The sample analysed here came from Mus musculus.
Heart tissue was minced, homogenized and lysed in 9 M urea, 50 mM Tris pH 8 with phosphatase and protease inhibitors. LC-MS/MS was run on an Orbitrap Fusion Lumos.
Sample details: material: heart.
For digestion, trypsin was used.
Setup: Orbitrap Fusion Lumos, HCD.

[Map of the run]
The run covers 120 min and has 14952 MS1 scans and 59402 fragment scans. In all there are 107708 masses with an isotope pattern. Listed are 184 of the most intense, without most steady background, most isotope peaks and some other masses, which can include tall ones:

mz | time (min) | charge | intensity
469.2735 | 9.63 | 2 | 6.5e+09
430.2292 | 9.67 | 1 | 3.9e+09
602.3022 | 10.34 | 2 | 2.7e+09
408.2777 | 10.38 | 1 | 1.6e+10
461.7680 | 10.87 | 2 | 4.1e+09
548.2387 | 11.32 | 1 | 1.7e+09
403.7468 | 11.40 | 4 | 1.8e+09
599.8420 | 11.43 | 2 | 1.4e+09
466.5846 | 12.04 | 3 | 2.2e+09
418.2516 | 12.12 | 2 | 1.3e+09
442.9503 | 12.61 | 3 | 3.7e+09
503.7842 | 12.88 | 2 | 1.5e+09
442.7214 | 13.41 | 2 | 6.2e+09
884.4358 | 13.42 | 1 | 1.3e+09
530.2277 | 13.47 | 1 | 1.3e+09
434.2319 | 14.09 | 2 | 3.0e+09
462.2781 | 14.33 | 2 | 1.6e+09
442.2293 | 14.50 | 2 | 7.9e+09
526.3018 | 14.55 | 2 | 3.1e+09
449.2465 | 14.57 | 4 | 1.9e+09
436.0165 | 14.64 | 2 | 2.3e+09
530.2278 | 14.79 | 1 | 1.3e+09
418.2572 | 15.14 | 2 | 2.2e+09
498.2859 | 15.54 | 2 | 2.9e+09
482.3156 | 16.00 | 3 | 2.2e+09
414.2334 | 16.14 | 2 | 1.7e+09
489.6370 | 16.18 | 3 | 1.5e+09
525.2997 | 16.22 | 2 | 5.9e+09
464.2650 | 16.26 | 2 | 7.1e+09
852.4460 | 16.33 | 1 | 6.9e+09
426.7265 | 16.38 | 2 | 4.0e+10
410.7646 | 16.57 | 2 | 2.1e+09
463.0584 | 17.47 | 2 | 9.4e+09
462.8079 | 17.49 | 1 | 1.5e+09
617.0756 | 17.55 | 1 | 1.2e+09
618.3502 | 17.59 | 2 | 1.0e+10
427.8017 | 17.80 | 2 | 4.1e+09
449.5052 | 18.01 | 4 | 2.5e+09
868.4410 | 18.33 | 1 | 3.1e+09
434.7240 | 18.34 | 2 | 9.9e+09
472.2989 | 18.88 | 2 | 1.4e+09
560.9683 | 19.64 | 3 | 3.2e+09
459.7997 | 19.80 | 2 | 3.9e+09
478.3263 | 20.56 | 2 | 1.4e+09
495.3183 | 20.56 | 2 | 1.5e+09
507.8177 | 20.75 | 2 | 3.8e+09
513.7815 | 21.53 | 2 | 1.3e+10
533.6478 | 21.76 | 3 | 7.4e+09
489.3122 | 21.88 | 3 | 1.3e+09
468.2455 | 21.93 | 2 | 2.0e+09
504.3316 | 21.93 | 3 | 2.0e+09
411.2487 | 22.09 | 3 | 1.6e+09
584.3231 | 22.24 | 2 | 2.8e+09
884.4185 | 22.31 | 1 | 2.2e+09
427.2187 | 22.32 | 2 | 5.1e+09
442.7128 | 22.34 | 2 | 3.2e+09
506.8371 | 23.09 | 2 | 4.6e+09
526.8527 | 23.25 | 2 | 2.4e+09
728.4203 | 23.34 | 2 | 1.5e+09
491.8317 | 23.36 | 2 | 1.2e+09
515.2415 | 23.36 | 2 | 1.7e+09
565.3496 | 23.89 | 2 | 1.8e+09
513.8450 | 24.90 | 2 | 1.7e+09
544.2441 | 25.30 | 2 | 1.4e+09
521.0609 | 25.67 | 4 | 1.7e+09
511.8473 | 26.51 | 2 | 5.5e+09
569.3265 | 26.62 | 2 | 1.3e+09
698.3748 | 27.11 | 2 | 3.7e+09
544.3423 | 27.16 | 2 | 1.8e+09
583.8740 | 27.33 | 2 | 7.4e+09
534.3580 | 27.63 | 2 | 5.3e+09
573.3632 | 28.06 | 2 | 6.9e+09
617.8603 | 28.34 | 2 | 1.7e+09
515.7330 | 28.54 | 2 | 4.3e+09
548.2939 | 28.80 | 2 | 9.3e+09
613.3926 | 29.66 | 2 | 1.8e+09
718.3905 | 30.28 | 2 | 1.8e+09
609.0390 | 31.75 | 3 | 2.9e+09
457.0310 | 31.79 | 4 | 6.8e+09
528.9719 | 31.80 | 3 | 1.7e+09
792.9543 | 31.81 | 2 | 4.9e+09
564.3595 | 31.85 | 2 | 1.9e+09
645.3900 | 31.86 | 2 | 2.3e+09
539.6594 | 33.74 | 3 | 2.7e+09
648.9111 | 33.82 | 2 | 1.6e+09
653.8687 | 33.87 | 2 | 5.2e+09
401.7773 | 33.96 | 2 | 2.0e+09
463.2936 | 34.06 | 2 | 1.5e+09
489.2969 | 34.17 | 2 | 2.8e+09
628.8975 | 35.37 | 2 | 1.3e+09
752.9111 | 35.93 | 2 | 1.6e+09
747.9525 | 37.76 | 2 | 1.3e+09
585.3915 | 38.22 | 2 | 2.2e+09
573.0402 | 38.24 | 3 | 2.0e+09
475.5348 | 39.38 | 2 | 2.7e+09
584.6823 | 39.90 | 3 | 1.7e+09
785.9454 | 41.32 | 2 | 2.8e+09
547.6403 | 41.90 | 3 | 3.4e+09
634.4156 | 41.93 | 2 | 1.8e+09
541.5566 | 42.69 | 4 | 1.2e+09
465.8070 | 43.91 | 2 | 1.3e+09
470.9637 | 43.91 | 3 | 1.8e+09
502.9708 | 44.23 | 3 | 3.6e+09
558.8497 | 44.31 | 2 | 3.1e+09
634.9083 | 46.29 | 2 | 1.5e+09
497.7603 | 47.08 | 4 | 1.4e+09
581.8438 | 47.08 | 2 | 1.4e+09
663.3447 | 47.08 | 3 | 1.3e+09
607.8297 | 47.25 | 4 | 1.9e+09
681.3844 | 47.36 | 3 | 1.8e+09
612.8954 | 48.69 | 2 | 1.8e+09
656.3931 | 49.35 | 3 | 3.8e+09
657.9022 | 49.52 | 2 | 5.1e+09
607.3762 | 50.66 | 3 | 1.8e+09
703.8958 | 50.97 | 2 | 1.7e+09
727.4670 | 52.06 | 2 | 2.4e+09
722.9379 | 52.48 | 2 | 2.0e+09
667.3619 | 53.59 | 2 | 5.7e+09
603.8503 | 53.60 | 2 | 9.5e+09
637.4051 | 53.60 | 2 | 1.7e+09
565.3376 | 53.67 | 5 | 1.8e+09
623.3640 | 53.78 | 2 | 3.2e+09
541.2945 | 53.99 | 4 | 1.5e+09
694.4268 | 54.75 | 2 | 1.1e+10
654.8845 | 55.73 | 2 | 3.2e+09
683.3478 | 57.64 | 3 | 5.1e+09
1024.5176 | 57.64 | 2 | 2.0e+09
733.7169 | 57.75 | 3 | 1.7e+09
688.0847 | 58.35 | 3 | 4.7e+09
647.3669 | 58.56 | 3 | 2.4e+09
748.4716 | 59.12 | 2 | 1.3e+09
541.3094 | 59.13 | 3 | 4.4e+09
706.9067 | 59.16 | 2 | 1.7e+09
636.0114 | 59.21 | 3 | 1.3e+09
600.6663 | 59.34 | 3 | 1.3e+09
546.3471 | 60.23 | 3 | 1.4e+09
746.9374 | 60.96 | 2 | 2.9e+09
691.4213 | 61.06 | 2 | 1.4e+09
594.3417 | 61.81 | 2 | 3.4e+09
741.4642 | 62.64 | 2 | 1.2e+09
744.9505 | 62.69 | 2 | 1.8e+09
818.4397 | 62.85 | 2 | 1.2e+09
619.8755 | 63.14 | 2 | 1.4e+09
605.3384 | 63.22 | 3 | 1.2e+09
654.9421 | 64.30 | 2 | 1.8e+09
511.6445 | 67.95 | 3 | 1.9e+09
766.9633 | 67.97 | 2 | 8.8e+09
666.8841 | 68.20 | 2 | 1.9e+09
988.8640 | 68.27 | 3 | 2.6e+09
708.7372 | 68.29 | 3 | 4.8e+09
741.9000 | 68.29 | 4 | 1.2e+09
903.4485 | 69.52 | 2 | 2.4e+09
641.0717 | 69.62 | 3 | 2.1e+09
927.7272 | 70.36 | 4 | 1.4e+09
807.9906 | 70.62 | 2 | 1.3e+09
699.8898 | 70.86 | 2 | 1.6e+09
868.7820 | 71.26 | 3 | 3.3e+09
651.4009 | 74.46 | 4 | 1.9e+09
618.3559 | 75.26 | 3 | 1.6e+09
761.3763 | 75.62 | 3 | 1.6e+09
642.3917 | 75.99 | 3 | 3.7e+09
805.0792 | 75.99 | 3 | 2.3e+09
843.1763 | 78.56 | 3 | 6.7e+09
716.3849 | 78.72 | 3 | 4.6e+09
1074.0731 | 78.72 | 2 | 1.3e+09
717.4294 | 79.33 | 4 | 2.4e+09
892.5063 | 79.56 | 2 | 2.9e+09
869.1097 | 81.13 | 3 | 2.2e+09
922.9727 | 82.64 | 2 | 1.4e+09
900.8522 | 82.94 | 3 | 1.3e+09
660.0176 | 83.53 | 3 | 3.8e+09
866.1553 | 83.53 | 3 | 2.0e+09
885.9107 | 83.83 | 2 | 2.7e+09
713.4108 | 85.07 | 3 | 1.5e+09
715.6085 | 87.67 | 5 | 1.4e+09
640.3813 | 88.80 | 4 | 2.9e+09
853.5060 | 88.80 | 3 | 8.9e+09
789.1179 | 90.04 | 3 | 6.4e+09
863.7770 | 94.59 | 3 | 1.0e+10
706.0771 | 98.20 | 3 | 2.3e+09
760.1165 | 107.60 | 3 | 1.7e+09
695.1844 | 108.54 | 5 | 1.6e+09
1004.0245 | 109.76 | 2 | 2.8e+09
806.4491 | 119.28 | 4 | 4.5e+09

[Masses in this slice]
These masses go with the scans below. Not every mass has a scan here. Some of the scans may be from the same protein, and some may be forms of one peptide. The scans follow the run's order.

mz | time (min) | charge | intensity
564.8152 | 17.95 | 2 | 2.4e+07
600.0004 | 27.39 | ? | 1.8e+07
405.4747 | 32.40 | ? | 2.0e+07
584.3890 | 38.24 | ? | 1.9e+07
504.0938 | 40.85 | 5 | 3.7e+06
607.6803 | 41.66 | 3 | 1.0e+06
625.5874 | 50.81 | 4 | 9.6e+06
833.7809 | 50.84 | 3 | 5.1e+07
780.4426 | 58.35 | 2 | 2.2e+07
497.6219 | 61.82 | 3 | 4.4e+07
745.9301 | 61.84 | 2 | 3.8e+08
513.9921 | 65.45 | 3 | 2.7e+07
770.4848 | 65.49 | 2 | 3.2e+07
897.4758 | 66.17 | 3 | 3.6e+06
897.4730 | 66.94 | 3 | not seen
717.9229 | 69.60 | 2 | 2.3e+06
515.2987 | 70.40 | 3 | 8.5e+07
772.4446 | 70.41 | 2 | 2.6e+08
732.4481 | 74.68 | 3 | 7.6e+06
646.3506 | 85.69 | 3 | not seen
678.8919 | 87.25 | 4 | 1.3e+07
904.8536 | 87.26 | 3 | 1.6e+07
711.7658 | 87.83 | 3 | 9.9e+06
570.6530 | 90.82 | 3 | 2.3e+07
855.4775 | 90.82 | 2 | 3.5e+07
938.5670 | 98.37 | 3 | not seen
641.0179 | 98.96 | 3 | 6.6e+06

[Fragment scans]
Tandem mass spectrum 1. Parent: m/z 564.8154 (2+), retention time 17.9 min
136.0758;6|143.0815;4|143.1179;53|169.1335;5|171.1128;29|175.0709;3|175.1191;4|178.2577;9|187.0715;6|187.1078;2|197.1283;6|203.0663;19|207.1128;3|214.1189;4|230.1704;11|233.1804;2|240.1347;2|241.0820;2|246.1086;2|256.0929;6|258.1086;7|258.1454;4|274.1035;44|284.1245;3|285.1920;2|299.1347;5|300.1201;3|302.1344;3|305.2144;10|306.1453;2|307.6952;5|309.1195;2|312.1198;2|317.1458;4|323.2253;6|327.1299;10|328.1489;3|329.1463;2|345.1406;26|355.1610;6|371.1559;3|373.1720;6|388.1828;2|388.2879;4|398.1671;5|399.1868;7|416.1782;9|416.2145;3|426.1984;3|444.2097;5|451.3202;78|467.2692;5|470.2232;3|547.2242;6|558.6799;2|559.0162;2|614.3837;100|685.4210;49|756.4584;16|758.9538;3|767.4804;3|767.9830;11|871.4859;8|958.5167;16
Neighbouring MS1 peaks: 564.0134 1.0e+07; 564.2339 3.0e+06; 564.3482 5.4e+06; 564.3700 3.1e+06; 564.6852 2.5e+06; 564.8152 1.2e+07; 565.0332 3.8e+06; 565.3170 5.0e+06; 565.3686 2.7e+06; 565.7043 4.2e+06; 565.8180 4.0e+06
Fragment matches: 136.0758: immonium Y; 143.0815: int AA; 143.1179: a2; 171.1128: b2; 175.0709: int SD-28; 187.0715: int DA; 187.1078: int VS; 203.0663: int SD; 240.1347: b3-18; 256.0929: int SDA-18; 258.1086: int DAA; 258.1454: b3; 274.1035: int SDA; 284.1245: int VSD-18; 302.1344: int VSD; 305.2144: cleaved tag; 306.1453: int AAY; 345.1406: int SDAA; 355.1610: b4-18; 373.1720: b4; 416.2145: a5; 426.1984: b5-18; 444.2097: b5; 451.3202: y1; 614.3837: y2; 685.4210: y3; 756.4584: y4; 871.4859: y5; 958.5167: y6
Best hit: AVSDAAYK[TMTpro]
Confidence: very high
Protein: Myomesin-1 (Myom1, Q62234)

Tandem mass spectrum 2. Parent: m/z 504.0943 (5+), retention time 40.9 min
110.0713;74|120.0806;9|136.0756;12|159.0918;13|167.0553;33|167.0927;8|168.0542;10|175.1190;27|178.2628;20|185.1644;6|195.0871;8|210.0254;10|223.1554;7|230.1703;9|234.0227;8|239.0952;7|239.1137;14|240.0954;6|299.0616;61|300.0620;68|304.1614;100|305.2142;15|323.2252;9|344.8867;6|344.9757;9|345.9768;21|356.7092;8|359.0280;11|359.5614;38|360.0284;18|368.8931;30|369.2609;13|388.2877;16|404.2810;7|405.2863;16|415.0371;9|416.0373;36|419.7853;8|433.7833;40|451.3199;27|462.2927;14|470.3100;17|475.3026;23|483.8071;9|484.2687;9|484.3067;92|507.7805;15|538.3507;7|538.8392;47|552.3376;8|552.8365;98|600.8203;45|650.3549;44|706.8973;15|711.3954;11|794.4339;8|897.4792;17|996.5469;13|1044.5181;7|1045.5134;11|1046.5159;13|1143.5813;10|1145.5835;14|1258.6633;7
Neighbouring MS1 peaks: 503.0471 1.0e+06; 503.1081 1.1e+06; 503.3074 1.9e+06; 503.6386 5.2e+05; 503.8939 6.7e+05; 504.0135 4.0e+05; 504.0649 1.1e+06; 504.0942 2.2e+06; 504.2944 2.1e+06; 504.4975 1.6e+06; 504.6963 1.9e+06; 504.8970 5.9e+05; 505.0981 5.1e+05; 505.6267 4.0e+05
Fragment matches: 110.0713: immonium H; 136.0756: immonium Y; 159.0918: immonium W; 175.1190: y1; 239.1137: int TH; 304.1614: y2; 305.2142: cleaved tag; 368.8931: b4^3+; 369.2609: b1^2+; 433.7833: b2^2+; 475.3026: b3-18^2+; 484.3067: b3^2+; 507.7805: y5^2+; 552.8365: b4^2+; 600.8203: y6^2+; 650.3549: y7^2+; 706.8973: y8^2+; 711.3954: int YK[TMTpro]D; 897.4792: int WYK[TMTpro]D; 996.5469: y5-18
Best hit: [TMTpro]-K[TMTpro]ETHIVWYK[TMTpro]DER
Confidence: very high
Protein: Myomesin-1 (Myom1, Q62234)

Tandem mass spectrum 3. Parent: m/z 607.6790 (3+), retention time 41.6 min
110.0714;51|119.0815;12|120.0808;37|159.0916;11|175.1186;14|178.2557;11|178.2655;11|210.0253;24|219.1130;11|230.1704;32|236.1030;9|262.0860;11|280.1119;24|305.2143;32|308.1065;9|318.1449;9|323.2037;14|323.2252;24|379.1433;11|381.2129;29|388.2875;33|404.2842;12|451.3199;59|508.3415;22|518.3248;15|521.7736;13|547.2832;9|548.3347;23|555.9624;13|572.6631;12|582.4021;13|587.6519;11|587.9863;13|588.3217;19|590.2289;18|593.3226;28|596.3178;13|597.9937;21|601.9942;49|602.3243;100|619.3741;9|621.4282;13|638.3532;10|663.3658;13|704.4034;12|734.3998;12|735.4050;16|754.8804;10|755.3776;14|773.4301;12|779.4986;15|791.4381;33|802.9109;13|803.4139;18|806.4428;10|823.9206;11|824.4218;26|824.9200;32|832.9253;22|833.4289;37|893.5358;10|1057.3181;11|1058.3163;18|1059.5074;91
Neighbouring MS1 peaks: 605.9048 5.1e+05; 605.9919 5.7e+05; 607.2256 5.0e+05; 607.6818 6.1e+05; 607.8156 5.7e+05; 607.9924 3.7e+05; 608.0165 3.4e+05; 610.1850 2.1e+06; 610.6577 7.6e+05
Fragment matches: 110.0714: immonium H; 159.0916: immonium W; 305.2143: cleaved tag; 404.2842: b1; 451.3199: y1; 518.3248: b2; 521.7736: b6^2+; 601.9942: parent-17^3+; 602.3243: parent-17^3+ isotope; 621.4282: y3; 704.4034: b3; 773.4301: b4-18; 779.4986: y5; 791.4381: b4; 893.5358: y6
Best hit: [TMTpro]-VNWSHNGTGIK[TMTpro]
Confidence: very high
Protein: Myomesin-1 (Myom1, Q62234)

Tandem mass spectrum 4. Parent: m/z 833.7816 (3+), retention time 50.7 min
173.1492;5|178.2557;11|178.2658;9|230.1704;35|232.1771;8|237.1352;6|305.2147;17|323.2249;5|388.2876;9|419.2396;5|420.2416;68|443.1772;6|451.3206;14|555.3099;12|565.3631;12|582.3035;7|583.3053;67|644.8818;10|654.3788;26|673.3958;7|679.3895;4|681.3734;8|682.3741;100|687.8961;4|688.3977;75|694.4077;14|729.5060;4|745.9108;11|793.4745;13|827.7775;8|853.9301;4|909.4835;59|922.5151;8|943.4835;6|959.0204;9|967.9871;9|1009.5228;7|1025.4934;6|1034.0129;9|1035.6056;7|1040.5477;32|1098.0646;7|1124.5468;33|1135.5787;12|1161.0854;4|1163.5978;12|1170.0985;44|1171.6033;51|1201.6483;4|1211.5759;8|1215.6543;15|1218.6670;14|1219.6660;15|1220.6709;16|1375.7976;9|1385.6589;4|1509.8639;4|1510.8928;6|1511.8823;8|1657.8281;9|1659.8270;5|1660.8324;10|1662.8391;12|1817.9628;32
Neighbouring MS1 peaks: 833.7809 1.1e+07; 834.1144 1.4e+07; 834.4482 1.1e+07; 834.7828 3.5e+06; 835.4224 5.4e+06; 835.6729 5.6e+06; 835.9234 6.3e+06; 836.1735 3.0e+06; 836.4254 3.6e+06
Fragment matches: 305.2147: cleaved tag; 420.2416: b1; 443.1772: int PTED; 451.3206: y1; 555.3099: a2; 565.3631: y2; 583.3053: b2; 644.8818: y8^2+; 654.3788: a3; 679.3895: y9-18^2+; 682.3741: b3; 688.3977: y9^2+; 694.4077: y3; 745.9108: y10^2+; 793.4745: y4; 827.7775: parent-18^3+; 853.9301: b12^2+; 909.4835: y13^2+; 922.5151: y5; 959.0204: y14^2+; 967.9871: b14^2+; 1009.5228: b6; 1035.6056: y6; 1040.5477: y15^2+; 1124.5468: b7; 1211.5759: b8; 1375.7976: y9; 1817.9628: y13
Best hit: [TMTpro]-DYVPTEDSPRLEVENK[TMTpro]
Confidence: very high
Protein: Myomesin-1 (Myom1, Q62234)

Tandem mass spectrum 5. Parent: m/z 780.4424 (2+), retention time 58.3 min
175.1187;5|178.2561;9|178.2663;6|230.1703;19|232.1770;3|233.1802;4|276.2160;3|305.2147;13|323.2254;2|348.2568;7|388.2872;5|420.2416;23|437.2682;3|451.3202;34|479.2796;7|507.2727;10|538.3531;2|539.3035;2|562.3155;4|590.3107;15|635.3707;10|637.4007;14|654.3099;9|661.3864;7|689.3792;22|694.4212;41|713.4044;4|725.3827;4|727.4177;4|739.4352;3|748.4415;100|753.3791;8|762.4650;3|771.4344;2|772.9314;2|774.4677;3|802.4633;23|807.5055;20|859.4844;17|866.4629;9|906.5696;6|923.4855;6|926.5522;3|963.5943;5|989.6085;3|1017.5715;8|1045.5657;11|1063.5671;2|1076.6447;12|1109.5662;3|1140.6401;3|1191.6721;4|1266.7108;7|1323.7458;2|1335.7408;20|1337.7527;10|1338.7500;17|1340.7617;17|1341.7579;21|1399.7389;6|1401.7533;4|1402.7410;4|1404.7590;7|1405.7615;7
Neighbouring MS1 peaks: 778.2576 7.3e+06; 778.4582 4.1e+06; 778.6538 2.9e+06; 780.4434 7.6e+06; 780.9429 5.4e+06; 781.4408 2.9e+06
Fragment matches: 305.2147: cleaved tag; 420.2416: b1; 451.3202: y1; 479.2796: a2; 507.2727: b2; 562.3155: y7-17^2+; 590.3107: b3-64; 637.4007: y2; 654.3099: b3; 689.3792: b4-64; 694.4212: y3; 725.3827: a4; 748.4415: parent-64^2+; 753.3791: b4; 771.4344: parent-18^2+; 802.4633: b5-64; 807.5055: y4; 859.4844: b6-64; 866.4629: b5; 906.5696: y5; 923.4855: b6; 989.6085: y6-64; 1045.5657: b7-64; 1076.6447: y7-64; 1109.5662: b7; 1140.6401: y7
Best hit: [TMTpro]-DSM[Oxidation]VLGWK[TMTpro]
Confidence: very high
Protein: Myomesin-1 (Myom1, Q62234)

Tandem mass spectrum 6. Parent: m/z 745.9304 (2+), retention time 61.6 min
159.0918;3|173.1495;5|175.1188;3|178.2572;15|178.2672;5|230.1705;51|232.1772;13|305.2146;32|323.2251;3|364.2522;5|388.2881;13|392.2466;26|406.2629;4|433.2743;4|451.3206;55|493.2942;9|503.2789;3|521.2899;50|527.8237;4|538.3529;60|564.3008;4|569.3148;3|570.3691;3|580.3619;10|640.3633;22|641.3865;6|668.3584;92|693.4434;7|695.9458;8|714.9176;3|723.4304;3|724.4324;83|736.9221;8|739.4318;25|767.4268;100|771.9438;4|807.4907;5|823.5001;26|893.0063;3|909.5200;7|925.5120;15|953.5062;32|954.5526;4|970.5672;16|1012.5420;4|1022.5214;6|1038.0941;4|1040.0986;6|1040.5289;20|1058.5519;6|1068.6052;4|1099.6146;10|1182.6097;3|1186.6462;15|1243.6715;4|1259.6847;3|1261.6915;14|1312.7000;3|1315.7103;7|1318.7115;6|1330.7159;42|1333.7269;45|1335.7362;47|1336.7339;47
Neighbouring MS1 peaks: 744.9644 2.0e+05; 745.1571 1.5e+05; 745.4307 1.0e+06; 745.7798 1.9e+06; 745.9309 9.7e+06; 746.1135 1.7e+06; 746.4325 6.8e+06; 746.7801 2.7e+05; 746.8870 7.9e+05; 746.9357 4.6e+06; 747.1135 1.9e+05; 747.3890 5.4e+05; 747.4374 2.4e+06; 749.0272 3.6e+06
Fragment matches: 159.0918: immonium W; 305.2146: cleaved tag; 364.2522: a1; 392.2466: b1; 451.3206: y1; 493.2942: a2; 503.2789: b2-18; 521.2899: b2; 538.3529: y2; 640.3633: a3; 668.3584: b3; 724.4324: y3; 736.9221: parent-18^2+; 739.4318: a4; 767.4268: b4; 823.5001: y4; 925.5120: a5; 953.5062: b5; 970.5672: y5; 1012.5420: a6; 1022.5214: b6-18; 1040.5289: b6; 1099.6146: y6
Best hit: [TMTpro]-SEFVWSK[TMTpro]
Confidence: very high
Protein: Myomesin-1 (Myom1, Q62234)

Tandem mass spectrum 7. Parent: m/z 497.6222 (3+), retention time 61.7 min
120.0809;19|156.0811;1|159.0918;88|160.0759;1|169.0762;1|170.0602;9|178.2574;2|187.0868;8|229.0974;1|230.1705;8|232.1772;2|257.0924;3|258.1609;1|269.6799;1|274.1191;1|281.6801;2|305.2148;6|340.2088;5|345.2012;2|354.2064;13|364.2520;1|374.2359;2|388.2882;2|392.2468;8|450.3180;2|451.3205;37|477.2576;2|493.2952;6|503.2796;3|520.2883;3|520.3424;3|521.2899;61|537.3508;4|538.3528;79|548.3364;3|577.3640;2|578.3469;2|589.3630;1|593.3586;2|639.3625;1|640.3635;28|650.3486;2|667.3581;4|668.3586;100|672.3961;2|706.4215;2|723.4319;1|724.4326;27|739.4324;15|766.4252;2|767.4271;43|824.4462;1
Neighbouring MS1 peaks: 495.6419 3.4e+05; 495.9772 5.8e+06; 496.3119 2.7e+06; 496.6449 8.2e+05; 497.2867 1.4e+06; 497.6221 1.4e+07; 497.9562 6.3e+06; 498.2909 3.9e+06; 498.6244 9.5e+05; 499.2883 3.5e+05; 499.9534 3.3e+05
Same neutral mass as scan 6, in a different charge state and at about the same time. Recurring here: that scan's b1, b2, b3, b4, y1, y2 and y3.
Fragment matches: 120.0809: immonium F; 159.0918: immonium W; 269.6799: y2^2+; 274.1191: int WS; 305.2148: cleaved tag; 354.2064: y3-17^2+; 364.2520: a1; 392.2468: b1; 451.3205: y1; 493.2952: a2; 503.2796: b2-18; 520.3424: y2-18; 521.2899: b2; 538.3528: y2; 640.3635: a3; 650.3486: b3-18; 668.3586: b3; 706.4215: y3-18; 724.4326: y3; 739.4324: a4; 767.4271: b4
Best hit: [TMTpro]-SEFVWSK[TMTpro]
Confidence: very high
Protein: Myomesin-1 (Myom1, Q62234)

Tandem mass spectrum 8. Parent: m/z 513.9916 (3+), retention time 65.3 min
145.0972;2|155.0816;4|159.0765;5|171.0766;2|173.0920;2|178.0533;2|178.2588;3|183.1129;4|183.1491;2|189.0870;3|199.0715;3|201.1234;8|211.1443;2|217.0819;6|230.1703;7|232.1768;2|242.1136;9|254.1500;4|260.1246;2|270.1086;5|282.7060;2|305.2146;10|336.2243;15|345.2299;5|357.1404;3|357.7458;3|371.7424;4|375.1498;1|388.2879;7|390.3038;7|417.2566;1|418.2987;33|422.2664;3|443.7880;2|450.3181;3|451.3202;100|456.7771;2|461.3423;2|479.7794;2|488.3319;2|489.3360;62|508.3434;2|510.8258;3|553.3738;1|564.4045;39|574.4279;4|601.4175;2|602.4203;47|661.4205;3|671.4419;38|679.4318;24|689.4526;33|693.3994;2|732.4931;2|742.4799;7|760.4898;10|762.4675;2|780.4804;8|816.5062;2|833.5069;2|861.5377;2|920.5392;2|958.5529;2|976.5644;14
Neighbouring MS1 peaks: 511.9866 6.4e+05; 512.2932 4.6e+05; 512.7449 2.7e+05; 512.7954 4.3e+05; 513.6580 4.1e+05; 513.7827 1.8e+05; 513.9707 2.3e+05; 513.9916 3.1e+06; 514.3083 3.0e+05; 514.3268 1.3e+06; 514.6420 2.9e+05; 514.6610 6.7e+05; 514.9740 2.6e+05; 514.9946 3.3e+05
Fragment matches: 145.0972: int AT-28; 155.0816: int AT-18; 159.0765: int SA; 173.0920: int AT; 183.1129: int LS-18; 189.0870: int TD-28; 199.0715: int TD-18; 201.1234: int LS; 217.0819: int TD; 242.1136: int SAT-18; 260.1246: int SAT; 282.7060: y2^2+; 305.2146: cleaved tag; 375.1498: int SATD; 390.3038: a1; 417.2566: y5-18^2+; 418.2987: b1; 451.3202: y1; 461.3423: a2; 489.3360: b2; 564.4045: y2; 574.4279: a3; 602.4203: b3; 661.4205: y3-18; 671.4419: b4-18; 679.4318: y3; 689.4526: b4; 732.4931: a5; 742.4799: b5-18; 760.4898: b5; 762.4675: y4-18; 780.4804: y4; 833.5069: y5-18; 861.5377: b6; 920.5392: y6-18; 958.5529: b7-18; 976.5644: b7
Best hit: [TMTpro]-IALSATDLK[TMTpro]
Confidence: very high
Protein: Myomesin-1 (Myom1, Q62234)

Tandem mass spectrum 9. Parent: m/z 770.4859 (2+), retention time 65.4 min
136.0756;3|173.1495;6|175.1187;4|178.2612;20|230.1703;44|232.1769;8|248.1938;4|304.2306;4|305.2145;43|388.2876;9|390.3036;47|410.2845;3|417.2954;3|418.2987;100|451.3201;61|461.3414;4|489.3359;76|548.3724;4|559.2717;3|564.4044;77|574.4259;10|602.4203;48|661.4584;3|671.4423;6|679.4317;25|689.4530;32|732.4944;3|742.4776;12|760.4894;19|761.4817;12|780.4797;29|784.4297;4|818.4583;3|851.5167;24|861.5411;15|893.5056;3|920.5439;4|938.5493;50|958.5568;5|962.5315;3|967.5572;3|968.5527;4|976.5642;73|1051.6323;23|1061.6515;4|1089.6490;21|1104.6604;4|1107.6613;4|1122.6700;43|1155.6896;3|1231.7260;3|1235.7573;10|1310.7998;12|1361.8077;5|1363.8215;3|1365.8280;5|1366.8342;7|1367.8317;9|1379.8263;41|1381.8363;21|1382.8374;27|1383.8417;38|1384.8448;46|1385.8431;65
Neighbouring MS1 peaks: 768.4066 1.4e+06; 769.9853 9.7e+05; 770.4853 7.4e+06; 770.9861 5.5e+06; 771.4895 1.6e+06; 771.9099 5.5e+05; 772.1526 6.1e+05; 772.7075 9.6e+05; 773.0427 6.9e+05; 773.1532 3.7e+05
The same neutral mass as scan 8, in a different charge state and at about the same time. Shared peaks include scan 8's b4, b5, b6, b7, y1, y2, y3 and y4.
Fragment matches: 305.2145: cleaved tag; 390.3036: a1; 418.2987: b1; 451.3201: y1; 461.3414: a2; 489.3359: b2; 564.4044: y2; 574.4259: a3; 602.4203: b3; 661.4584: a4; 671.4423: b4-18; 679.4317: y3; 689.4530: b4; 732.4944: a5; 742.4776: b5-18; 760.4894: b5; 761.4817: parent-18^2+; 780.4797: y4; 851.5167: y5; 861.5411: b6; 920.5439: y6-18; 938.5493: y6; 958.5568: b7-18; 976.5642: b7; 1051.6323: y7; 1061.6515: a8; 1089.6490: b8; 1104.6604: y8-18; 1122.6700: y8
Best hit: [TMTpro]-IALSATDLK[TMTpro]
Confidence: very high
Protein: Myomesin-1 (Myom1, Q62234)

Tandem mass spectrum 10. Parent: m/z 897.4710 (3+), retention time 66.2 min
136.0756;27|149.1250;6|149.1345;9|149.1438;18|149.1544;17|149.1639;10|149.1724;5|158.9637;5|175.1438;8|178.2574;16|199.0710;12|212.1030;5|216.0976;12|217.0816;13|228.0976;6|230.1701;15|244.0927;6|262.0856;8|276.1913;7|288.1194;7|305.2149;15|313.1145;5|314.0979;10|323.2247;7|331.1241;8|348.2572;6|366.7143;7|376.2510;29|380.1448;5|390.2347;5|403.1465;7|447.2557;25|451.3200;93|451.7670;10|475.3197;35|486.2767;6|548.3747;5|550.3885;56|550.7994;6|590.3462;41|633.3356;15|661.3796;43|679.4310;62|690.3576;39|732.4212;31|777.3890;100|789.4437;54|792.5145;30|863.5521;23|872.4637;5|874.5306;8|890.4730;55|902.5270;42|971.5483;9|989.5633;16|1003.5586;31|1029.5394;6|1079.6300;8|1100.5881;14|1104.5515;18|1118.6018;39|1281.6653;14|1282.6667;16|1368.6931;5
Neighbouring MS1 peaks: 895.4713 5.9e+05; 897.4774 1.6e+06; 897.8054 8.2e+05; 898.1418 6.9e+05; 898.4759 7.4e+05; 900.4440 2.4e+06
Fragment matches: 136.0756: immonium Y; 199.0710: int SE-18; 216.0976: int SQ; 217.0816: int SE; 244.0927: int QD; 288.1194: int SEA; 305.2149: cleaved tag; 313.1145: int SQD-18; 331.1241: int SQD; 348.2572: a1; 376.2510: b1; 380.1448: int SEY; 403.1465: int DSEA; 451.3200: y1; 475.3197: b2; 550.3885: y2; 590.3462: b3; 661.3796: b4; 679.4310: y3; 732.4212: b5; 789.4437: b6; 792.5145: y4; 863.5521: y5; 874.5306: a7; 902.5270: b7; 971.5483: b8-18; 989.5633: b8; 1079.6300: y7; 1100.5881: b9-18; 1118.6018: b9; 1281.6653: b10; 1282.6667: b10 isotope; 1368.6931: b11
Best hit: [TMTpro]-AVN[Deamidated]AAGLSEYSQDSEAIEVK[TMTpro]
Confidence: very high
Protein: Myomesin-1 (Myom1, Q62234)

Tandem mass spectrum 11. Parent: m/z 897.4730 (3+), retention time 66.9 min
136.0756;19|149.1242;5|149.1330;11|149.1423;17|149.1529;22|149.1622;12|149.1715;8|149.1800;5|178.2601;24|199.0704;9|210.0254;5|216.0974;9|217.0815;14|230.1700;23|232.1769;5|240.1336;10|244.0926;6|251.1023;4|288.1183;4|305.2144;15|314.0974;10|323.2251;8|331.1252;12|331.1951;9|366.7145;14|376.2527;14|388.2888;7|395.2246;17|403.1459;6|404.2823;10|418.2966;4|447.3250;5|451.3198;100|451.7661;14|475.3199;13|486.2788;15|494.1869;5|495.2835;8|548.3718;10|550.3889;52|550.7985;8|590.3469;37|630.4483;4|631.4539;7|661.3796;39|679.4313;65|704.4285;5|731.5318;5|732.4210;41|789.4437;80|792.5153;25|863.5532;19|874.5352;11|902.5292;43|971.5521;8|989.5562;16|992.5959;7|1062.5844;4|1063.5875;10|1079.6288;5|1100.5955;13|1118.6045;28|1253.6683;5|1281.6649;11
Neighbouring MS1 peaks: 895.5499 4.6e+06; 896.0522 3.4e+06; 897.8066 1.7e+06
The same precursor as scan 10. Shared peaks include scan 10's b9, b10, y1, y2, y3, y4, y5 and y7.
Fragment matches: 136.0756: immonium Y; 199.0704: int SE-18; 216.0974: int SQ; 217.0815: int SE; 244.0926: int QD; 251.1023: int YS; 288.1183: int SEA; 305.2144: cleaved tag; 331.1252: int SQD; 376.2527: b1; 403.1459: int DSEA; 447.3250: a2; 451.3198: y1; 475.3199: b2; 494.1869: int YSQD; 550.3889: y2; 590.3469: b3; 661.3796: b4; 679.4313: y3; 704.4285: a5; 732.4210: b5; 789.4437: b6; 792.5153: y4; 863.5532: y5; 874.5352: a7; 902.5292: b7; 971.5521: b8-18; 989.5562: b8; 992.5959: y6; 1079.6288: y7; 1100.5955: b9-18; 1118.6045: b9; 1253.6683: a10; 1281.6649: b10
Best hit: [TMTpro]-AVN[Deamidated]AAGLSEYSQDSEAIEVK[TMTpro]
Confidence: very high
Protein: Myomesin-1 (Myom1, Q62234)

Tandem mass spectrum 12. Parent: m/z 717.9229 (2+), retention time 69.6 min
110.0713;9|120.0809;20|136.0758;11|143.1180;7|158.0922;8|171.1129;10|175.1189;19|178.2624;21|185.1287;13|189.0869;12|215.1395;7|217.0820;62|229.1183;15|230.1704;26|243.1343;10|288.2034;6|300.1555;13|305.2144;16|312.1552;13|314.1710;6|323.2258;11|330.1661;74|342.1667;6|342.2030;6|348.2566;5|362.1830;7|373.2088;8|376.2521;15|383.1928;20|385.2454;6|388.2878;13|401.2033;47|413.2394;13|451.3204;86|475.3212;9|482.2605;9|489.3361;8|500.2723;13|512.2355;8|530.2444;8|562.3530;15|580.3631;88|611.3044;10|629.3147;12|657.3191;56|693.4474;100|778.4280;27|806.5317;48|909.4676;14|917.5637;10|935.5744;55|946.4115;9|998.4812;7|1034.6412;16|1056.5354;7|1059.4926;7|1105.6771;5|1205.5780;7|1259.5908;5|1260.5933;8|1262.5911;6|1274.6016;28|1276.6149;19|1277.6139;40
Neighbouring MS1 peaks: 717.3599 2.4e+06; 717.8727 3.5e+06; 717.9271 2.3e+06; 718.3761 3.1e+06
Fragment matches: 143.1180: int AV-28; 171.1129: int AV; 185.1287: int LA; 189.0869: a2; 215.1395: int EL-28; 217.0820: b2; 229.1183: int VE; 243.1343: int EL; 300.1555: int AVE; 305.2144: cleaved tag; 312.1552: b3-18; 314.1710: int ELA; 330.1661: b3; 342.2030: int VEI; 373.2088: a4; 383.1928: b4-18; 401.2033: b4; 413.2394: int ELAV; 451.3204: y1; 482.2605: b5-18; 500.2723: b5; 562.3530: y2-18; 580.3631: y2; 611.3044: b6-18; 629.3147: b6; 693.4474: y3; 806.5317: y4; 917.5637: y5-18; 935.5744: y5; 1034.6412: y6; 1105.6771: y7
Best hit: SELAVEILEK[TMTpro]
Confidence: very high
Protein: Myomesin-1 (Myom1, Q62234)

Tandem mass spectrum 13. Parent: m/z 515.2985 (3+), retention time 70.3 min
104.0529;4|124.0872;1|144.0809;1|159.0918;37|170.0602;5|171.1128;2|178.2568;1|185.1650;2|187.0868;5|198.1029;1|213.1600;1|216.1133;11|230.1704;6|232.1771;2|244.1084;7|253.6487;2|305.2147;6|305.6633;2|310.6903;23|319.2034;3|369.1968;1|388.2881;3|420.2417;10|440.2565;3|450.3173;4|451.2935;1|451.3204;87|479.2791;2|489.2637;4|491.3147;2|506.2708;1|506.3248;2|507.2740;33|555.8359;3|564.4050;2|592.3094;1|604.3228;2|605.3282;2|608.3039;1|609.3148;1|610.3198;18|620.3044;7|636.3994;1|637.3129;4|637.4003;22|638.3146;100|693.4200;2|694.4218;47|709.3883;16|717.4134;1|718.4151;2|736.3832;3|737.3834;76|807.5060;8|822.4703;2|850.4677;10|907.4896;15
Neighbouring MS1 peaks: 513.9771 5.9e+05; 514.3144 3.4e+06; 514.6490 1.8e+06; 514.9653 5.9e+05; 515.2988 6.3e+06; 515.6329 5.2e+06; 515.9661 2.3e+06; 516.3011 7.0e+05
Relative to scan 5, this peptide measures about 16.00 Da lighter. Shared peaks include scan 5's b1, b2, y1, y2, y3 and y4. Shifted by that mass: that scan's b3 to 638.3146, b4 to 737.3834, b5 to 850.4677, b6 to 907.4896.
Fragment matches: 104.0529: immonium M; 159.0918: immonium W; 171.1128: int LG; 185.1650: int VL-28; 213.1600: int VL; 216.1133: int GW-28; 244.1084: int GW; 305.2147: cleaved tag; 310.6903: y2-17^2+; 319.2034: y2^2+; 420.2417: b1; 451.3204: y1; 479.2791: a2; 489.2637: b2-18; 507.2740: b2; 610.3198: a3; 620.3044: b3-18; 637.4003: y2; 638.3146: b3; 694.4218: y3; 709.3883: a4; 737.3834: b4; 807.5060: y4; 822.4703: a5; 850.4677: b5; 907.4896: b6
Best hit: [TMTpro]-DSMVLGWK[TMTpro]
Confidence: very high
Protein: Myomesin-1 (Myom1, Q62234)

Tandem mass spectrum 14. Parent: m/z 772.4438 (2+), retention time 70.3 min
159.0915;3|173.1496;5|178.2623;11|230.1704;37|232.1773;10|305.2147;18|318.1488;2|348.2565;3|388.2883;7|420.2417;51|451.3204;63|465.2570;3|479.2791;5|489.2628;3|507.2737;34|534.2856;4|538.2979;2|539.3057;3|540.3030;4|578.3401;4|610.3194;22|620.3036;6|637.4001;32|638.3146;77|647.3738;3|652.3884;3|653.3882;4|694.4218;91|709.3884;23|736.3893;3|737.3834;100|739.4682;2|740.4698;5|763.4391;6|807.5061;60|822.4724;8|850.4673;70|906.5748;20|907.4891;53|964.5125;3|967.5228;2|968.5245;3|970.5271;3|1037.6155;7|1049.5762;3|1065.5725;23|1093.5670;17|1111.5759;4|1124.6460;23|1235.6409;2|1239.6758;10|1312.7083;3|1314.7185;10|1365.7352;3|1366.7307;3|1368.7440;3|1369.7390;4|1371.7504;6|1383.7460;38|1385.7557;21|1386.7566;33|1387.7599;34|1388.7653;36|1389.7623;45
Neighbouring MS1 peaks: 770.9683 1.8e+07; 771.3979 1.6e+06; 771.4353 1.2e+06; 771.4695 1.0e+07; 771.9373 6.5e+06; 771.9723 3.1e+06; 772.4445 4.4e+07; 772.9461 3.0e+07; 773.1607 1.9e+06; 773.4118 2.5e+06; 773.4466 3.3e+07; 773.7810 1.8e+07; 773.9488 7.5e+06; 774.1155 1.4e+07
Same neutral mass as scan 13, at another charge and at about the same time. Recurring here: that scan's b3, b4, b5, b6, y1, y2, y3 and y4.
Fragment matches: 159.0915: immonium W; 305.2147: cleaved tag; 318.1488: int SMV; 420.2417: b1; 451.3204: y1; 479.2791: a2; 489.2628: b2-18; 507.2737: b2; 610.3194: a3; 620.3036: b3-18; 637.4001: y2; 638.3146: b3; 694.4218: y3; 709.3884: a4; 737.3834: b4; 763.4391: parent-18^2+; 807.5061: y4; 822.4724: a5; 850.4673: b5; 906.5748: y5; 907.4891: b6; 1037.6155: y6; 1065.5725: a7; 1093.5670: b7; 1124.6460: y7
Best hit: [TMTpro]-DSMVLGWK[TMTpro]
Confidence: very high
Protein: Myomesin-1 (Myom1, Q62234)

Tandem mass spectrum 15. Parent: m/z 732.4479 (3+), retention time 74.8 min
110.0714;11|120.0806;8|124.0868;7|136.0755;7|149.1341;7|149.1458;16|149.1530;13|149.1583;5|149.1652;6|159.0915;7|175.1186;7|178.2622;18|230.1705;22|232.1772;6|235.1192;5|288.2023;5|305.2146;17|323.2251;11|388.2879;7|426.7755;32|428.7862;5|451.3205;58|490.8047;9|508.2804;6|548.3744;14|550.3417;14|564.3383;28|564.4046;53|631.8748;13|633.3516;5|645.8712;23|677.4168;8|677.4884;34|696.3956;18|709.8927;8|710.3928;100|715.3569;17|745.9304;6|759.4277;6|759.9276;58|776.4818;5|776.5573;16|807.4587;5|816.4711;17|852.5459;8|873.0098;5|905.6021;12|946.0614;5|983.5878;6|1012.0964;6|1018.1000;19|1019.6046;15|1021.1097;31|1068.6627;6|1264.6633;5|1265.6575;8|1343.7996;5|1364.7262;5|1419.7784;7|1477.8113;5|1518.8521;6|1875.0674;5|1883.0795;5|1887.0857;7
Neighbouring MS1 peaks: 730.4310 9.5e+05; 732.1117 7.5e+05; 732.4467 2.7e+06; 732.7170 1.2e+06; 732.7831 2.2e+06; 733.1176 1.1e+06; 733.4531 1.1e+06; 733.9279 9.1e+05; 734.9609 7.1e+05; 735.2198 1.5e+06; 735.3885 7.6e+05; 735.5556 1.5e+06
Fragment matches: 120.0806: immonium F; 136.0755: immonium Y; 305.2146: cleaved tag; 426.7755: b2^2+; 451.3205: y1; 490.8047: b4^2+; 564.3383: b5^2+; 564.4046: y2; 645.8712: b6^2+; 677.4884: y3; 710.3928: b7^2+; 759.9276: b8^2+; 776.5573: y4; 807.4587: b9-18^2+; 816.4711: b9^2+; 852.5459: b2; 873.0098: b10^2+; 905.6021: y5; 1068.6627: y6; 1343.7996: y9; 1419.7784: b7; 1518.8521: b8
Best hit: [TMTpro]-K[TMTpro]DAGFYEVILK[TMTpro]
Confidence: very high
Protein: Myomesin-1 (Myom1, Q62234)

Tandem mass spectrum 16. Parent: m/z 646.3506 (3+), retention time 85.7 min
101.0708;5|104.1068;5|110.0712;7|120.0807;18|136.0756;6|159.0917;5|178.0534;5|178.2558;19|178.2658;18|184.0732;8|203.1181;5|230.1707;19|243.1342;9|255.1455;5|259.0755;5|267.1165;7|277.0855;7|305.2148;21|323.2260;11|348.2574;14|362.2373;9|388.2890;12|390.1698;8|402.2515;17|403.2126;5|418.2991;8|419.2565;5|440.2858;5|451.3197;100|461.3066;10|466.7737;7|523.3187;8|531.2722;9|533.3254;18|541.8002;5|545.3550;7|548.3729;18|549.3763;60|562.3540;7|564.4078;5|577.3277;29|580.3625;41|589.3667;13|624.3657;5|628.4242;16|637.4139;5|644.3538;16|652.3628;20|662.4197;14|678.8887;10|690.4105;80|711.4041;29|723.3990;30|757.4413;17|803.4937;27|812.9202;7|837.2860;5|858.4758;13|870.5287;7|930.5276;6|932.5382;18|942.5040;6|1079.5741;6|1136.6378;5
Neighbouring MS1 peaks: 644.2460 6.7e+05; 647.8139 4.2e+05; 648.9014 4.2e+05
Fragment matches: 120.0807: immonium F; 305.2148: cleaved tag; 390.1698: int IEM[Oxidation]; 419.2565: b1; 451.3197: y1; 562.3540: y2-18; 577.3277: b3; 580.3625: y2; 662.4197: a4; 690.4105: b4; 711.4041: y3; 803.4937: b5; 858.4758: y4; 932.5382: b6; 1079.5741: b7
Best hit: [TMTpro]-NTGIIEM[Oxidation]FMEK[TMTpro]
Confidence: very high
Protein: Myomesin-1 (Myom1, Q62234)

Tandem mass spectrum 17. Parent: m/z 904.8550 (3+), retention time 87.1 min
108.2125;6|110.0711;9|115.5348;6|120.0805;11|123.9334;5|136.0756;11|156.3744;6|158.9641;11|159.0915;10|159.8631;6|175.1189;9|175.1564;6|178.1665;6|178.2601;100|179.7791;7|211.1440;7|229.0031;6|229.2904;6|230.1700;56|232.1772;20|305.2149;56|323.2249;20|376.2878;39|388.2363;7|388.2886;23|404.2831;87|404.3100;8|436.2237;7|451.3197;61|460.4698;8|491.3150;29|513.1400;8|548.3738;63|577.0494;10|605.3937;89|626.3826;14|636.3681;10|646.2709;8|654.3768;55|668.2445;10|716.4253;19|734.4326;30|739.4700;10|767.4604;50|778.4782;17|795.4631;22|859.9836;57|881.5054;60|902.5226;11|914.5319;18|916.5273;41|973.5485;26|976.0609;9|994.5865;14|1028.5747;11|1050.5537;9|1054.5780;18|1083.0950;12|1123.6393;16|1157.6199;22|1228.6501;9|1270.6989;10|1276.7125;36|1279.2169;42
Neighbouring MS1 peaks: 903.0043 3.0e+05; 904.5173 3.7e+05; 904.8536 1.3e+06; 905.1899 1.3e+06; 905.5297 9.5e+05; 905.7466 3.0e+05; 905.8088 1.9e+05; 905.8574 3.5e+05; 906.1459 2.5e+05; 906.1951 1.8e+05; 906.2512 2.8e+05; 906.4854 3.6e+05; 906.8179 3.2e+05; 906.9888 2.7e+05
Fragment matches: 120.0805: immonium F; 136.0756: immonium Y; 305.2149: cleaved tag; 376.2878: a1; 404.2831: b1; 451.3197: y1; 491.3150: b2; 548.3738: y2; 605.3937: y3; 626.3826: a3; 636.3681: b3-18; 654.3768: b3; 716.4253: y4-18; 734.4326: y4; 739.4700: a4; 767.4604: b4; 778.4782: y8^2+; 795.4631: b8^2+; 859.9836: b9^2+; 881.5054: y5; 914.5319: b5; 916.5273: b10^2+; 973.5485: y11^2+; 994.5865: y6; 1028.5747: b6; 1054.5780: b12^2+; 1083.0950: b13^2+; 1123.6393: y7; 1157.6199: b7
Best hit: [TMTpro]-VSYIFNEK[TMTpro]EIFEGPK[TMTpro]
Confidence: very high
Protein: Myomesin-1 (Myom1, Q62234)

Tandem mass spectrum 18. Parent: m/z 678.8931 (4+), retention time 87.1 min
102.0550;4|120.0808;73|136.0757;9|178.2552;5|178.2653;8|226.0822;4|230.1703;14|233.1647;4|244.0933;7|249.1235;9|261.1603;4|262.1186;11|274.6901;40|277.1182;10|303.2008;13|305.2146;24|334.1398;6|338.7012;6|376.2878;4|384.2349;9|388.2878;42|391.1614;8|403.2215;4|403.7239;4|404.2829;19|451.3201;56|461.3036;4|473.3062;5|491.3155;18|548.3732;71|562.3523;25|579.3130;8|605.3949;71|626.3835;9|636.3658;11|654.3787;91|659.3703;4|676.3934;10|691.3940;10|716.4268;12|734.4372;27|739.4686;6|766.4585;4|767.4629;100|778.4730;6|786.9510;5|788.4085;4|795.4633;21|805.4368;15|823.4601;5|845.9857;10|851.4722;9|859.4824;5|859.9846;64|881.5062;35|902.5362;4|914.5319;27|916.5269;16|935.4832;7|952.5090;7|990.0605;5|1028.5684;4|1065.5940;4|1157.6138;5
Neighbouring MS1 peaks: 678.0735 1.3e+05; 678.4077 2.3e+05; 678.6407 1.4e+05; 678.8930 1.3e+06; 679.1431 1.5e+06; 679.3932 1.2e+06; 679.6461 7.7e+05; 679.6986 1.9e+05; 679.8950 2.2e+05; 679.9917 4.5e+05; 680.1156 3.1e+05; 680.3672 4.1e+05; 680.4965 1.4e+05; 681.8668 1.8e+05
Same neutral mass as scan 17, in a different charge state and at about the same time. Shared peaks include scan 17's b9^2+, b10^2+, y1, y2, y3, y4, y5 and y8^2+.
Fragment matches: 102.0550: immonium E; 120.0808: immonium F; 136.0757: immonium Y; 226.0822: int NE-18; 233.1647: int IF-28; 244.0933: int NE; 249.1235: int FE-28; 261.1603: int IF; 262.1186: int FN; 274.6901: y2^2+; 277.1182: int FE; 303.2008: y3^2+; 305.2146: cleaved tag; 334.1398: int FEG; 376.2878: a1; 391.1614: int FNE; 404.2829: b1; 451.3201: y1; 473.3062: b2-18; 491.3155: b2; 548.3732: y2; 562.3523: int EK[TMTpro]; 605.3949: y3; 626.3835: a3; 636.3658: b3-18; 654.3787: b3; 676.3934: int NEK[TMTpro]; 691.3940: int EK[TMTpro]E; 716.4268: y4-18; 734.4372: y4; 739.4686: a4; 767.4629: b4; 778.4730: y8^2+; 786.9510: b8-17^2+; 795.4633: b8^2+; 805.4368: int NEK[TMTpro]E; 823.4601: int FNEK[TMTpro]; 851.4722: b9-17^2+; 859.9846: b9^2+; 881.5062: y5; 914.5319: b5; 916.5269: b10^2+; 990.0605: b11^2+; 1028.5684: b6; 1157.6138: b7
Best hit: [TMTpro]-VSYIFNEK[TMTpro]EIFEGPK[TMTpro]
Confidence: very high
Protein: Myomesin-1 (Myom1, Q62234)

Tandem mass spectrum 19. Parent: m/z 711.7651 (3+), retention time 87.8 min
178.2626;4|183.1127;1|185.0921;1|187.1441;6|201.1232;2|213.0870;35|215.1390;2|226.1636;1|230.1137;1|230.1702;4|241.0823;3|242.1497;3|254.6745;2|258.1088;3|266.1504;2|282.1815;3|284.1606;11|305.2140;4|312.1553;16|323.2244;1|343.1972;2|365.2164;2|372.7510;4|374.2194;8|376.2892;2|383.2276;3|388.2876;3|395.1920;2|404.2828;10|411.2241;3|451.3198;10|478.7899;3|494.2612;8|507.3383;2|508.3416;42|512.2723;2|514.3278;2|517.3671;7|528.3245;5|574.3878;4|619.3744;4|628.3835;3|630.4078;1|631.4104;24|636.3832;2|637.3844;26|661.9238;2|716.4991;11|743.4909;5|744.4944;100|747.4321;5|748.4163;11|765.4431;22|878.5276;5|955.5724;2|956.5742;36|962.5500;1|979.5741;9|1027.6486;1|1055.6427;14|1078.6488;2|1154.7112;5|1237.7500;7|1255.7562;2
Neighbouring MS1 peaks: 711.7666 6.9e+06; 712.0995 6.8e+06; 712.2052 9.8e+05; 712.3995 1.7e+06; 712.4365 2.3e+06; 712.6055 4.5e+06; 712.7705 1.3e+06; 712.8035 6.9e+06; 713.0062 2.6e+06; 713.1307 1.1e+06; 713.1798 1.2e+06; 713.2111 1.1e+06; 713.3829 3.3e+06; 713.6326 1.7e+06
Fragment matches: 183.1127: int VT-18; 185.0921: int PD-28; 187.1441: int TI-28; 201.1232: int VT; 213.0870: int PD; 215.1390: int TI; 226.1636: y1^2+; 230.1137: int QE-28; 242.1497: int IQ; 254.6745: y2^2+; 258.1088: int QE; 305.2140: cleaved tag; 312.1553: int PDV; 343.1972: int TIQ; 374.2194: y4-18^2+; 376.2892: a1; 383.2276: y4^2+; 404.2828: b1; 411.2241: int PDVV; 451.3198: y1; 508.3416: y2; 512.2723: int PDVVT; 517.3671: b2; 574.3878: b3; 619.3744: y3-18; 631.4104: b4; 637.3844: y3; 716.4991: a5; 744.4944: b5; 747.4321: y4-18; 748.4163: y4-17; 765.4431: y4; 878.5276: y5; 956.5742: b7; 962.5500: y6-17; 979.5741: y6; 1027.6486: a8; 1055.6427: b8; 1078.6488: y7; 1154.7112: b9; 1237.7500: b10-18; 1255.7562: b10
Best hit: [TMTpro]-VLGGLPDVVTIQEGK[TMTpro]
Confidence: very high
Protein: Myomesin-1 (Myom1, Q62234)

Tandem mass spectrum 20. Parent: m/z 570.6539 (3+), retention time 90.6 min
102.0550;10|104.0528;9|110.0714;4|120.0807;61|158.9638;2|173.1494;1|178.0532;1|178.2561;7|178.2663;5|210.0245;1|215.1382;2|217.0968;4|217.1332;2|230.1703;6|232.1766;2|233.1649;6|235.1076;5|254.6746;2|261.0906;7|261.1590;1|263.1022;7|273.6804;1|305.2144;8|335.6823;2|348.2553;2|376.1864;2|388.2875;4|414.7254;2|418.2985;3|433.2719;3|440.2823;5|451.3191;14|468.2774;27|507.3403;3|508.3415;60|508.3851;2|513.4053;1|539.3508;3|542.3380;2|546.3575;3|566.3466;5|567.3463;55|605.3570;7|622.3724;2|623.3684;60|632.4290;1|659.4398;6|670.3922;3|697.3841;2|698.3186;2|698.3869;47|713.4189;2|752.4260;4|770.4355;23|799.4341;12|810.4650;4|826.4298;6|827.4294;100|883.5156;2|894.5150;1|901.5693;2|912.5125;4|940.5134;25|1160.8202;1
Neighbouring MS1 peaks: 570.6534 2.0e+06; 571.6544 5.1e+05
Fragment matches: 102.0550: immonium E; 104.0528: immonium M; 120.0807: immonium F; 233.1649: int LF-28; 235.1076: int FD-28; 254.6746: y2^2+; 261.0906: int ME; 261.1590: int LF; 263.1022: int FD; 305.2144: cleaved tag; 376.1864: int LFD; 440.2823: a1; 451.3191: y1; 468.2774: b1; 508.3415: y2; 539.3508: a2; 567.3463: b2; 605.3570: y3-18; 623.3684: y3; 670.3922: a3; 698.3869: b3; 752.4260: y4-18; 770.4355: y4; 799.4341: a4; 827.4294: b4; 883.5156: y5; 912.5125: a5; 940.5134: b5
Best hit: [TMTpro]-YVMELFDGK[TMTpro]
Confidence: very high
Protein: Myomesin-1 (Myom1, Q62234)

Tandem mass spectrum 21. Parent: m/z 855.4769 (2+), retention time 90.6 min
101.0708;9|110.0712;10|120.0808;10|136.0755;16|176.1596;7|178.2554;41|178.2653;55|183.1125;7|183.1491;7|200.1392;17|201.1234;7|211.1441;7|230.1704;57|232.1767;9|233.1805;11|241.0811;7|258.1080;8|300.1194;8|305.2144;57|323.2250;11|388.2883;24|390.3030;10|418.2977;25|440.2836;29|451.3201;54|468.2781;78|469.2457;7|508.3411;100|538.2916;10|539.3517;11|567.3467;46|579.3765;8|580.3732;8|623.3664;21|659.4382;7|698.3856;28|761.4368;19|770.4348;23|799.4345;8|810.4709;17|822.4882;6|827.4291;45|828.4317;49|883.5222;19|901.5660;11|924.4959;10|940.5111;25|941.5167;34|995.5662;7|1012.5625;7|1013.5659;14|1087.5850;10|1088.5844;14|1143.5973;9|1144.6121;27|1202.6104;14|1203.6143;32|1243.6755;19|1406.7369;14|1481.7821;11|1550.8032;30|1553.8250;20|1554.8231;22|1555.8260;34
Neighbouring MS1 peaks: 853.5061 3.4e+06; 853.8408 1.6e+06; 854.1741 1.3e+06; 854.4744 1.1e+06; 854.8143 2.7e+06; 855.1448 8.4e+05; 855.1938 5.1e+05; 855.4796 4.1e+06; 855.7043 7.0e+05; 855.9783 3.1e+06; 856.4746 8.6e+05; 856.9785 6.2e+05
Same neutral mass as scan 20, in a different charge state and at about the same time. Recurring here: that scan's b3, b4, b5, y1, y2, y3, y4 and y5.
Fragment matches: 120.0808: immonium F; 136.0755: immonium Y; 305.2144: cleaved tag; 440.2836: a1; 451.3201: y1; 468.2781: b1; 508.3411: y2; 539.3517: a2; 567.3467: b2; 623.3664: y3; 698.3856: b3; 770.4348: y4; 799.4345: a4; 827.4291: b4; 883.5222: y5; 940.5111: b5; 1012.5625: y6; 1087.5850: b6; 1143.5973: y7; 1202.6104: b7
Best hit: [TMTpro]-YVMELFDGK[TMTpro]
Confidence: very high
Protein: Myomesin-1 (Myom1, Q62234)

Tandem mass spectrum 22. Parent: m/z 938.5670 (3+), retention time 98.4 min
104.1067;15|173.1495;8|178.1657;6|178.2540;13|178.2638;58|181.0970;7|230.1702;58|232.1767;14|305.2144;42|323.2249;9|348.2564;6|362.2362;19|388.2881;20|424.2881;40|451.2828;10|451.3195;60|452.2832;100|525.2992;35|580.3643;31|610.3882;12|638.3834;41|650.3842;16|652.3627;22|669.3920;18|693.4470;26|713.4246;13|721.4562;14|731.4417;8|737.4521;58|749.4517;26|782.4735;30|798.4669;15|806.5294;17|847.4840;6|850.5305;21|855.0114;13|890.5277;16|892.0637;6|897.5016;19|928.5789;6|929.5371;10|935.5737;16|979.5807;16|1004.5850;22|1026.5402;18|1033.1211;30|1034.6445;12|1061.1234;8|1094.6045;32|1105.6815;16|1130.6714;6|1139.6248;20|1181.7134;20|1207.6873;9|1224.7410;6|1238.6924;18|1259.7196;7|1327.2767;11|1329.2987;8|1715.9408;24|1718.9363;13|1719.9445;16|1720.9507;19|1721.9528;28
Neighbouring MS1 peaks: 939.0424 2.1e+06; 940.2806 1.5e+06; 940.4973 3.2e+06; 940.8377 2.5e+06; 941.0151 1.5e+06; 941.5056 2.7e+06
Compared with scan 12, this peptide measures about 1378.85 Da heavier. Shared peaks include that scan's y1, y2, y3, y4, y5, y6 and y7.
Fragment matches: 305.2144: cleaved tag; 424.2881: a1; 451.3195: y1; 452.2832: b1; 580.3643: y2; 650.3842: b3; 693.4470: y3; 721.4562: a4; 731.4417: b4-18; 749.4517: b4; 798.4669: b9^2+; 806.5294: y4; 847.4840: int PTK[TMTpro]SE; 855.0114: b10^2+; 890.5277: b11^2+; 928.5789: int PTVPTK[TMTpro]; 929.5371: b6-18; 935.5737: y5; 1004.5850: b13^2+; 1033.1211: y13^2+; 1034.6445: y6; 1061.1234: b14^2+; 1105.6815: y7; 1181.7134: y16^2+
Best hit: [TMTpro]-FPTVPTK[TMTpro]SELAVEILEK[TMTpro]
Confidence: very high
Protein: Myomesin-1 (Myom1, Q62234)

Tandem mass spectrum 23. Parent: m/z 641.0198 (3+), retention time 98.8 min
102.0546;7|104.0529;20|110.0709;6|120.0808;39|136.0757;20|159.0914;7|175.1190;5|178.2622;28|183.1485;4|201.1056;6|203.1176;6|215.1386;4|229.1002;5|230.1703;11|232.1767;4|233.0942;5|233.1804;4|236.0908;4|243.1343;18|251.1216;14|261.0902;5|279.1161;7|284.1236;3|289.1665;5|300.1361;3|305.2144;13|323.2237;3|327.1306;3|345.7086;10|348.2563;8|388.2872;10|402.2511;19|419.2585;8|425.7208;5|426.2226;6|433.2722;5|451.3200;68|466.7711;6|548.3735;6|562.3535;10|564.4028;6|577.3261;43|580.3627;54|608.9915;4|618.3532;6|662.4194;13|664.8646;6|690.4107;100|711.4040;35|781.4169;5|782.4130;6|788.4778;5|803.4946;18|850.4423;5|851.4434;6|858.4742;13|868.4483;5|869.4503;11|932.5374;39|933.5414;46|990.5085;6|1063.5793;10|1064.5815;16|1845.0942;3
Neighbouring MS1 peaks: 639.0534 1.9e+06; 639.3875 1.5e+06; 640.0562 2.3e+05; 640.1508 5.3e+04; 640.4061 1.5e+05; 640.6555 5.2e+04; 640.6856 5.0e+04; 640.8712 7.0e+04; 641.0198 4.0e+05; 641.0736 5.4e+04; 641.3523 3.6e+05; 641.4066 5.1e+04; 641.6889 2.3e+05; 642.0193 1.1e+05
Against scan 16, this peptide measures about 15.99 Da lighter. Shared peaks include that scan's b3, b4, b5, b6, y1, y2, y3 and y4. Moved by the same mass: that scan's b7 to 1063.5793.
Fragment matches: 102.0546: immonium E; 104.0529: immonium M; 120.0808: immonium F; 215.1386: int IE-28; 233.0942: int EM-28; 243.1343: int IE; 251.1216: int MF-28; 261.0902: int EM; 279.1161: int MF; 305.2144: cleaved tag; 419.2585: b1; 451.3200: y1; 562.3535: y2-18; 577.3261: b3; 580.3627: y2; 662.4194: a4; 690.4107: b4; 711.4040: y3; 803.4946: b5; 858.4742: y4; 932.5374: b6; 1063.5793: b7
Best hit: [TMTpro]-NTGIIEMFMEK[TMTpro]
Confidence: very high
Protein: Myomesin-1 (Myom1, Q62234)

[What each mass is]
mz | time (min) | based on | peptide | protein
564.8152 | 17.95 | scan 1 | AVSDAAYK[TMTpro] | Myom1
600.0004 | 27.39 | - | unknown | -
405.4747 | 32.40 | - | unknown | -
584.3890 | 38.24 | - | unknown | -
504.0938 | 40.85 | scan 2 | [TMTpro]-K[TMTpro]ETHIVWYK[TMTpro]DER | Myom1
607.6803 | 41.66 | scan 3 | [TMTpro]-VNWSHNGTGIK[TMTpro] | Myom1
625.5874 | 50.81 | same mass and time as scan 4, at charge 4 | [TMTpro]-DYVPTEDSPRLEVENK[TMTpro] | Myom1
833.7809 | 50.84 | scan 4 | [TMTpro]-DYVPTEDSPRLEVENK[TMTpro] | Myom1
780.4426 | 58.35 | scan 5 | [TMTpro]-DSM[Oxidation]VLGWK[TMTpro] | Myom1
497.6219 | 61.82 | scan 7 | [TMTpro]-SEFVWSK[TMTpro] | Myom1
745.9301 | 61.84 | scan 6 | [TMTpro]-SEFVWSK[TMTpro] | Myom1
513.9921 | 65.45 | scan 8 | [TMTpro]-IALSATDLK[TMTpro] | Myom1
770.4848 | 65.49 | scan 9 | [TMTpro]-IALSATDLK[TMTpro] | Myom1
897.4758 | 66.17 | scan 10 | [TMTpro]-AVN[Deamidated]AAGLSEYSQDSEAIEVK[TMTpro] | Myom1
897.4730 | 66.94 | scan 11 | [TMTpro]-AVN[Deamidated]AAGLSEYSQDSEAIEVK[TMTpro] | Myom1
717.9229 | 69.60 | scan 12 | SELAVEILEK[TMTpro] | Myom1
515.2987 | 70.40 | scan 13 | [TMTpro]-DSMVLGWK[TMTpro] | Myom1
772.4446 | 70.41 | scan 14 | [TMTpro]-DSMVLGWK[TMTpro] | Myom1
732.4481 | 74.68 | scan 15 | [TMTpro]-K[TMTpro]DAGFYEVILK[TMTpro] | Myom1
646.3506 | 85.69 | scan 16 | [TMTpro]-NTGIIEM[Oxidation]FMEK[TMTpro] | Myom1
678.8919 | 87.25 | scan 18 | [TMTpro]-VSYIFNEK[TMTpro]EIFEGPK[TMTpro] | Myom1
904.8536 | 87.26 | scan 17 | [TMTpro]-VSYIFNEK[TMTpro]EIFEGPK[TMTpro] | Myom1
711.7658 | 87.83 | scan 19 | [TMTpro]-VLGGLPDVVTIQEGK[TMTpro] | Myom1
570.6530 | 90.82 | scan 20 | [TMTpro]-YVMELFDGK[TMTpro] | Myom1
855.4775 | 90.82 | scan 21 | [TMTpro]-YVMELFDGK[TMTpro] | Myom1
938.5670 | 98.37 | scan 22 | [TMTpro]-FPTVPTK[TMTpro]SELAVEILEK[TMTpro] | Myom1
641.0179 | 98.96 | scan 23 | [TMTpro]-NTGIIEMFMEK[TMTpro] | Myom1

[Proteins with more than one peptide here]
- Scans 1, 2, 3, 4, 5, 6, 7, 8, 9, 10, 11, 12, 13, 14, 15, 16, 17, 18, 19, 20, 21, 22 and 23: 15 peptides of Myomesin-1 (Myom1, Q62234). These scans cover residues 793-812, 930-937, 972-979, 1149-1171, 1223-1239, 1257-1271, 1279-1289, 1367-1378, 1403-1413, 1441-1449, 1472-1482, 1511-1519 and 1556-1570 of its 1667 residues.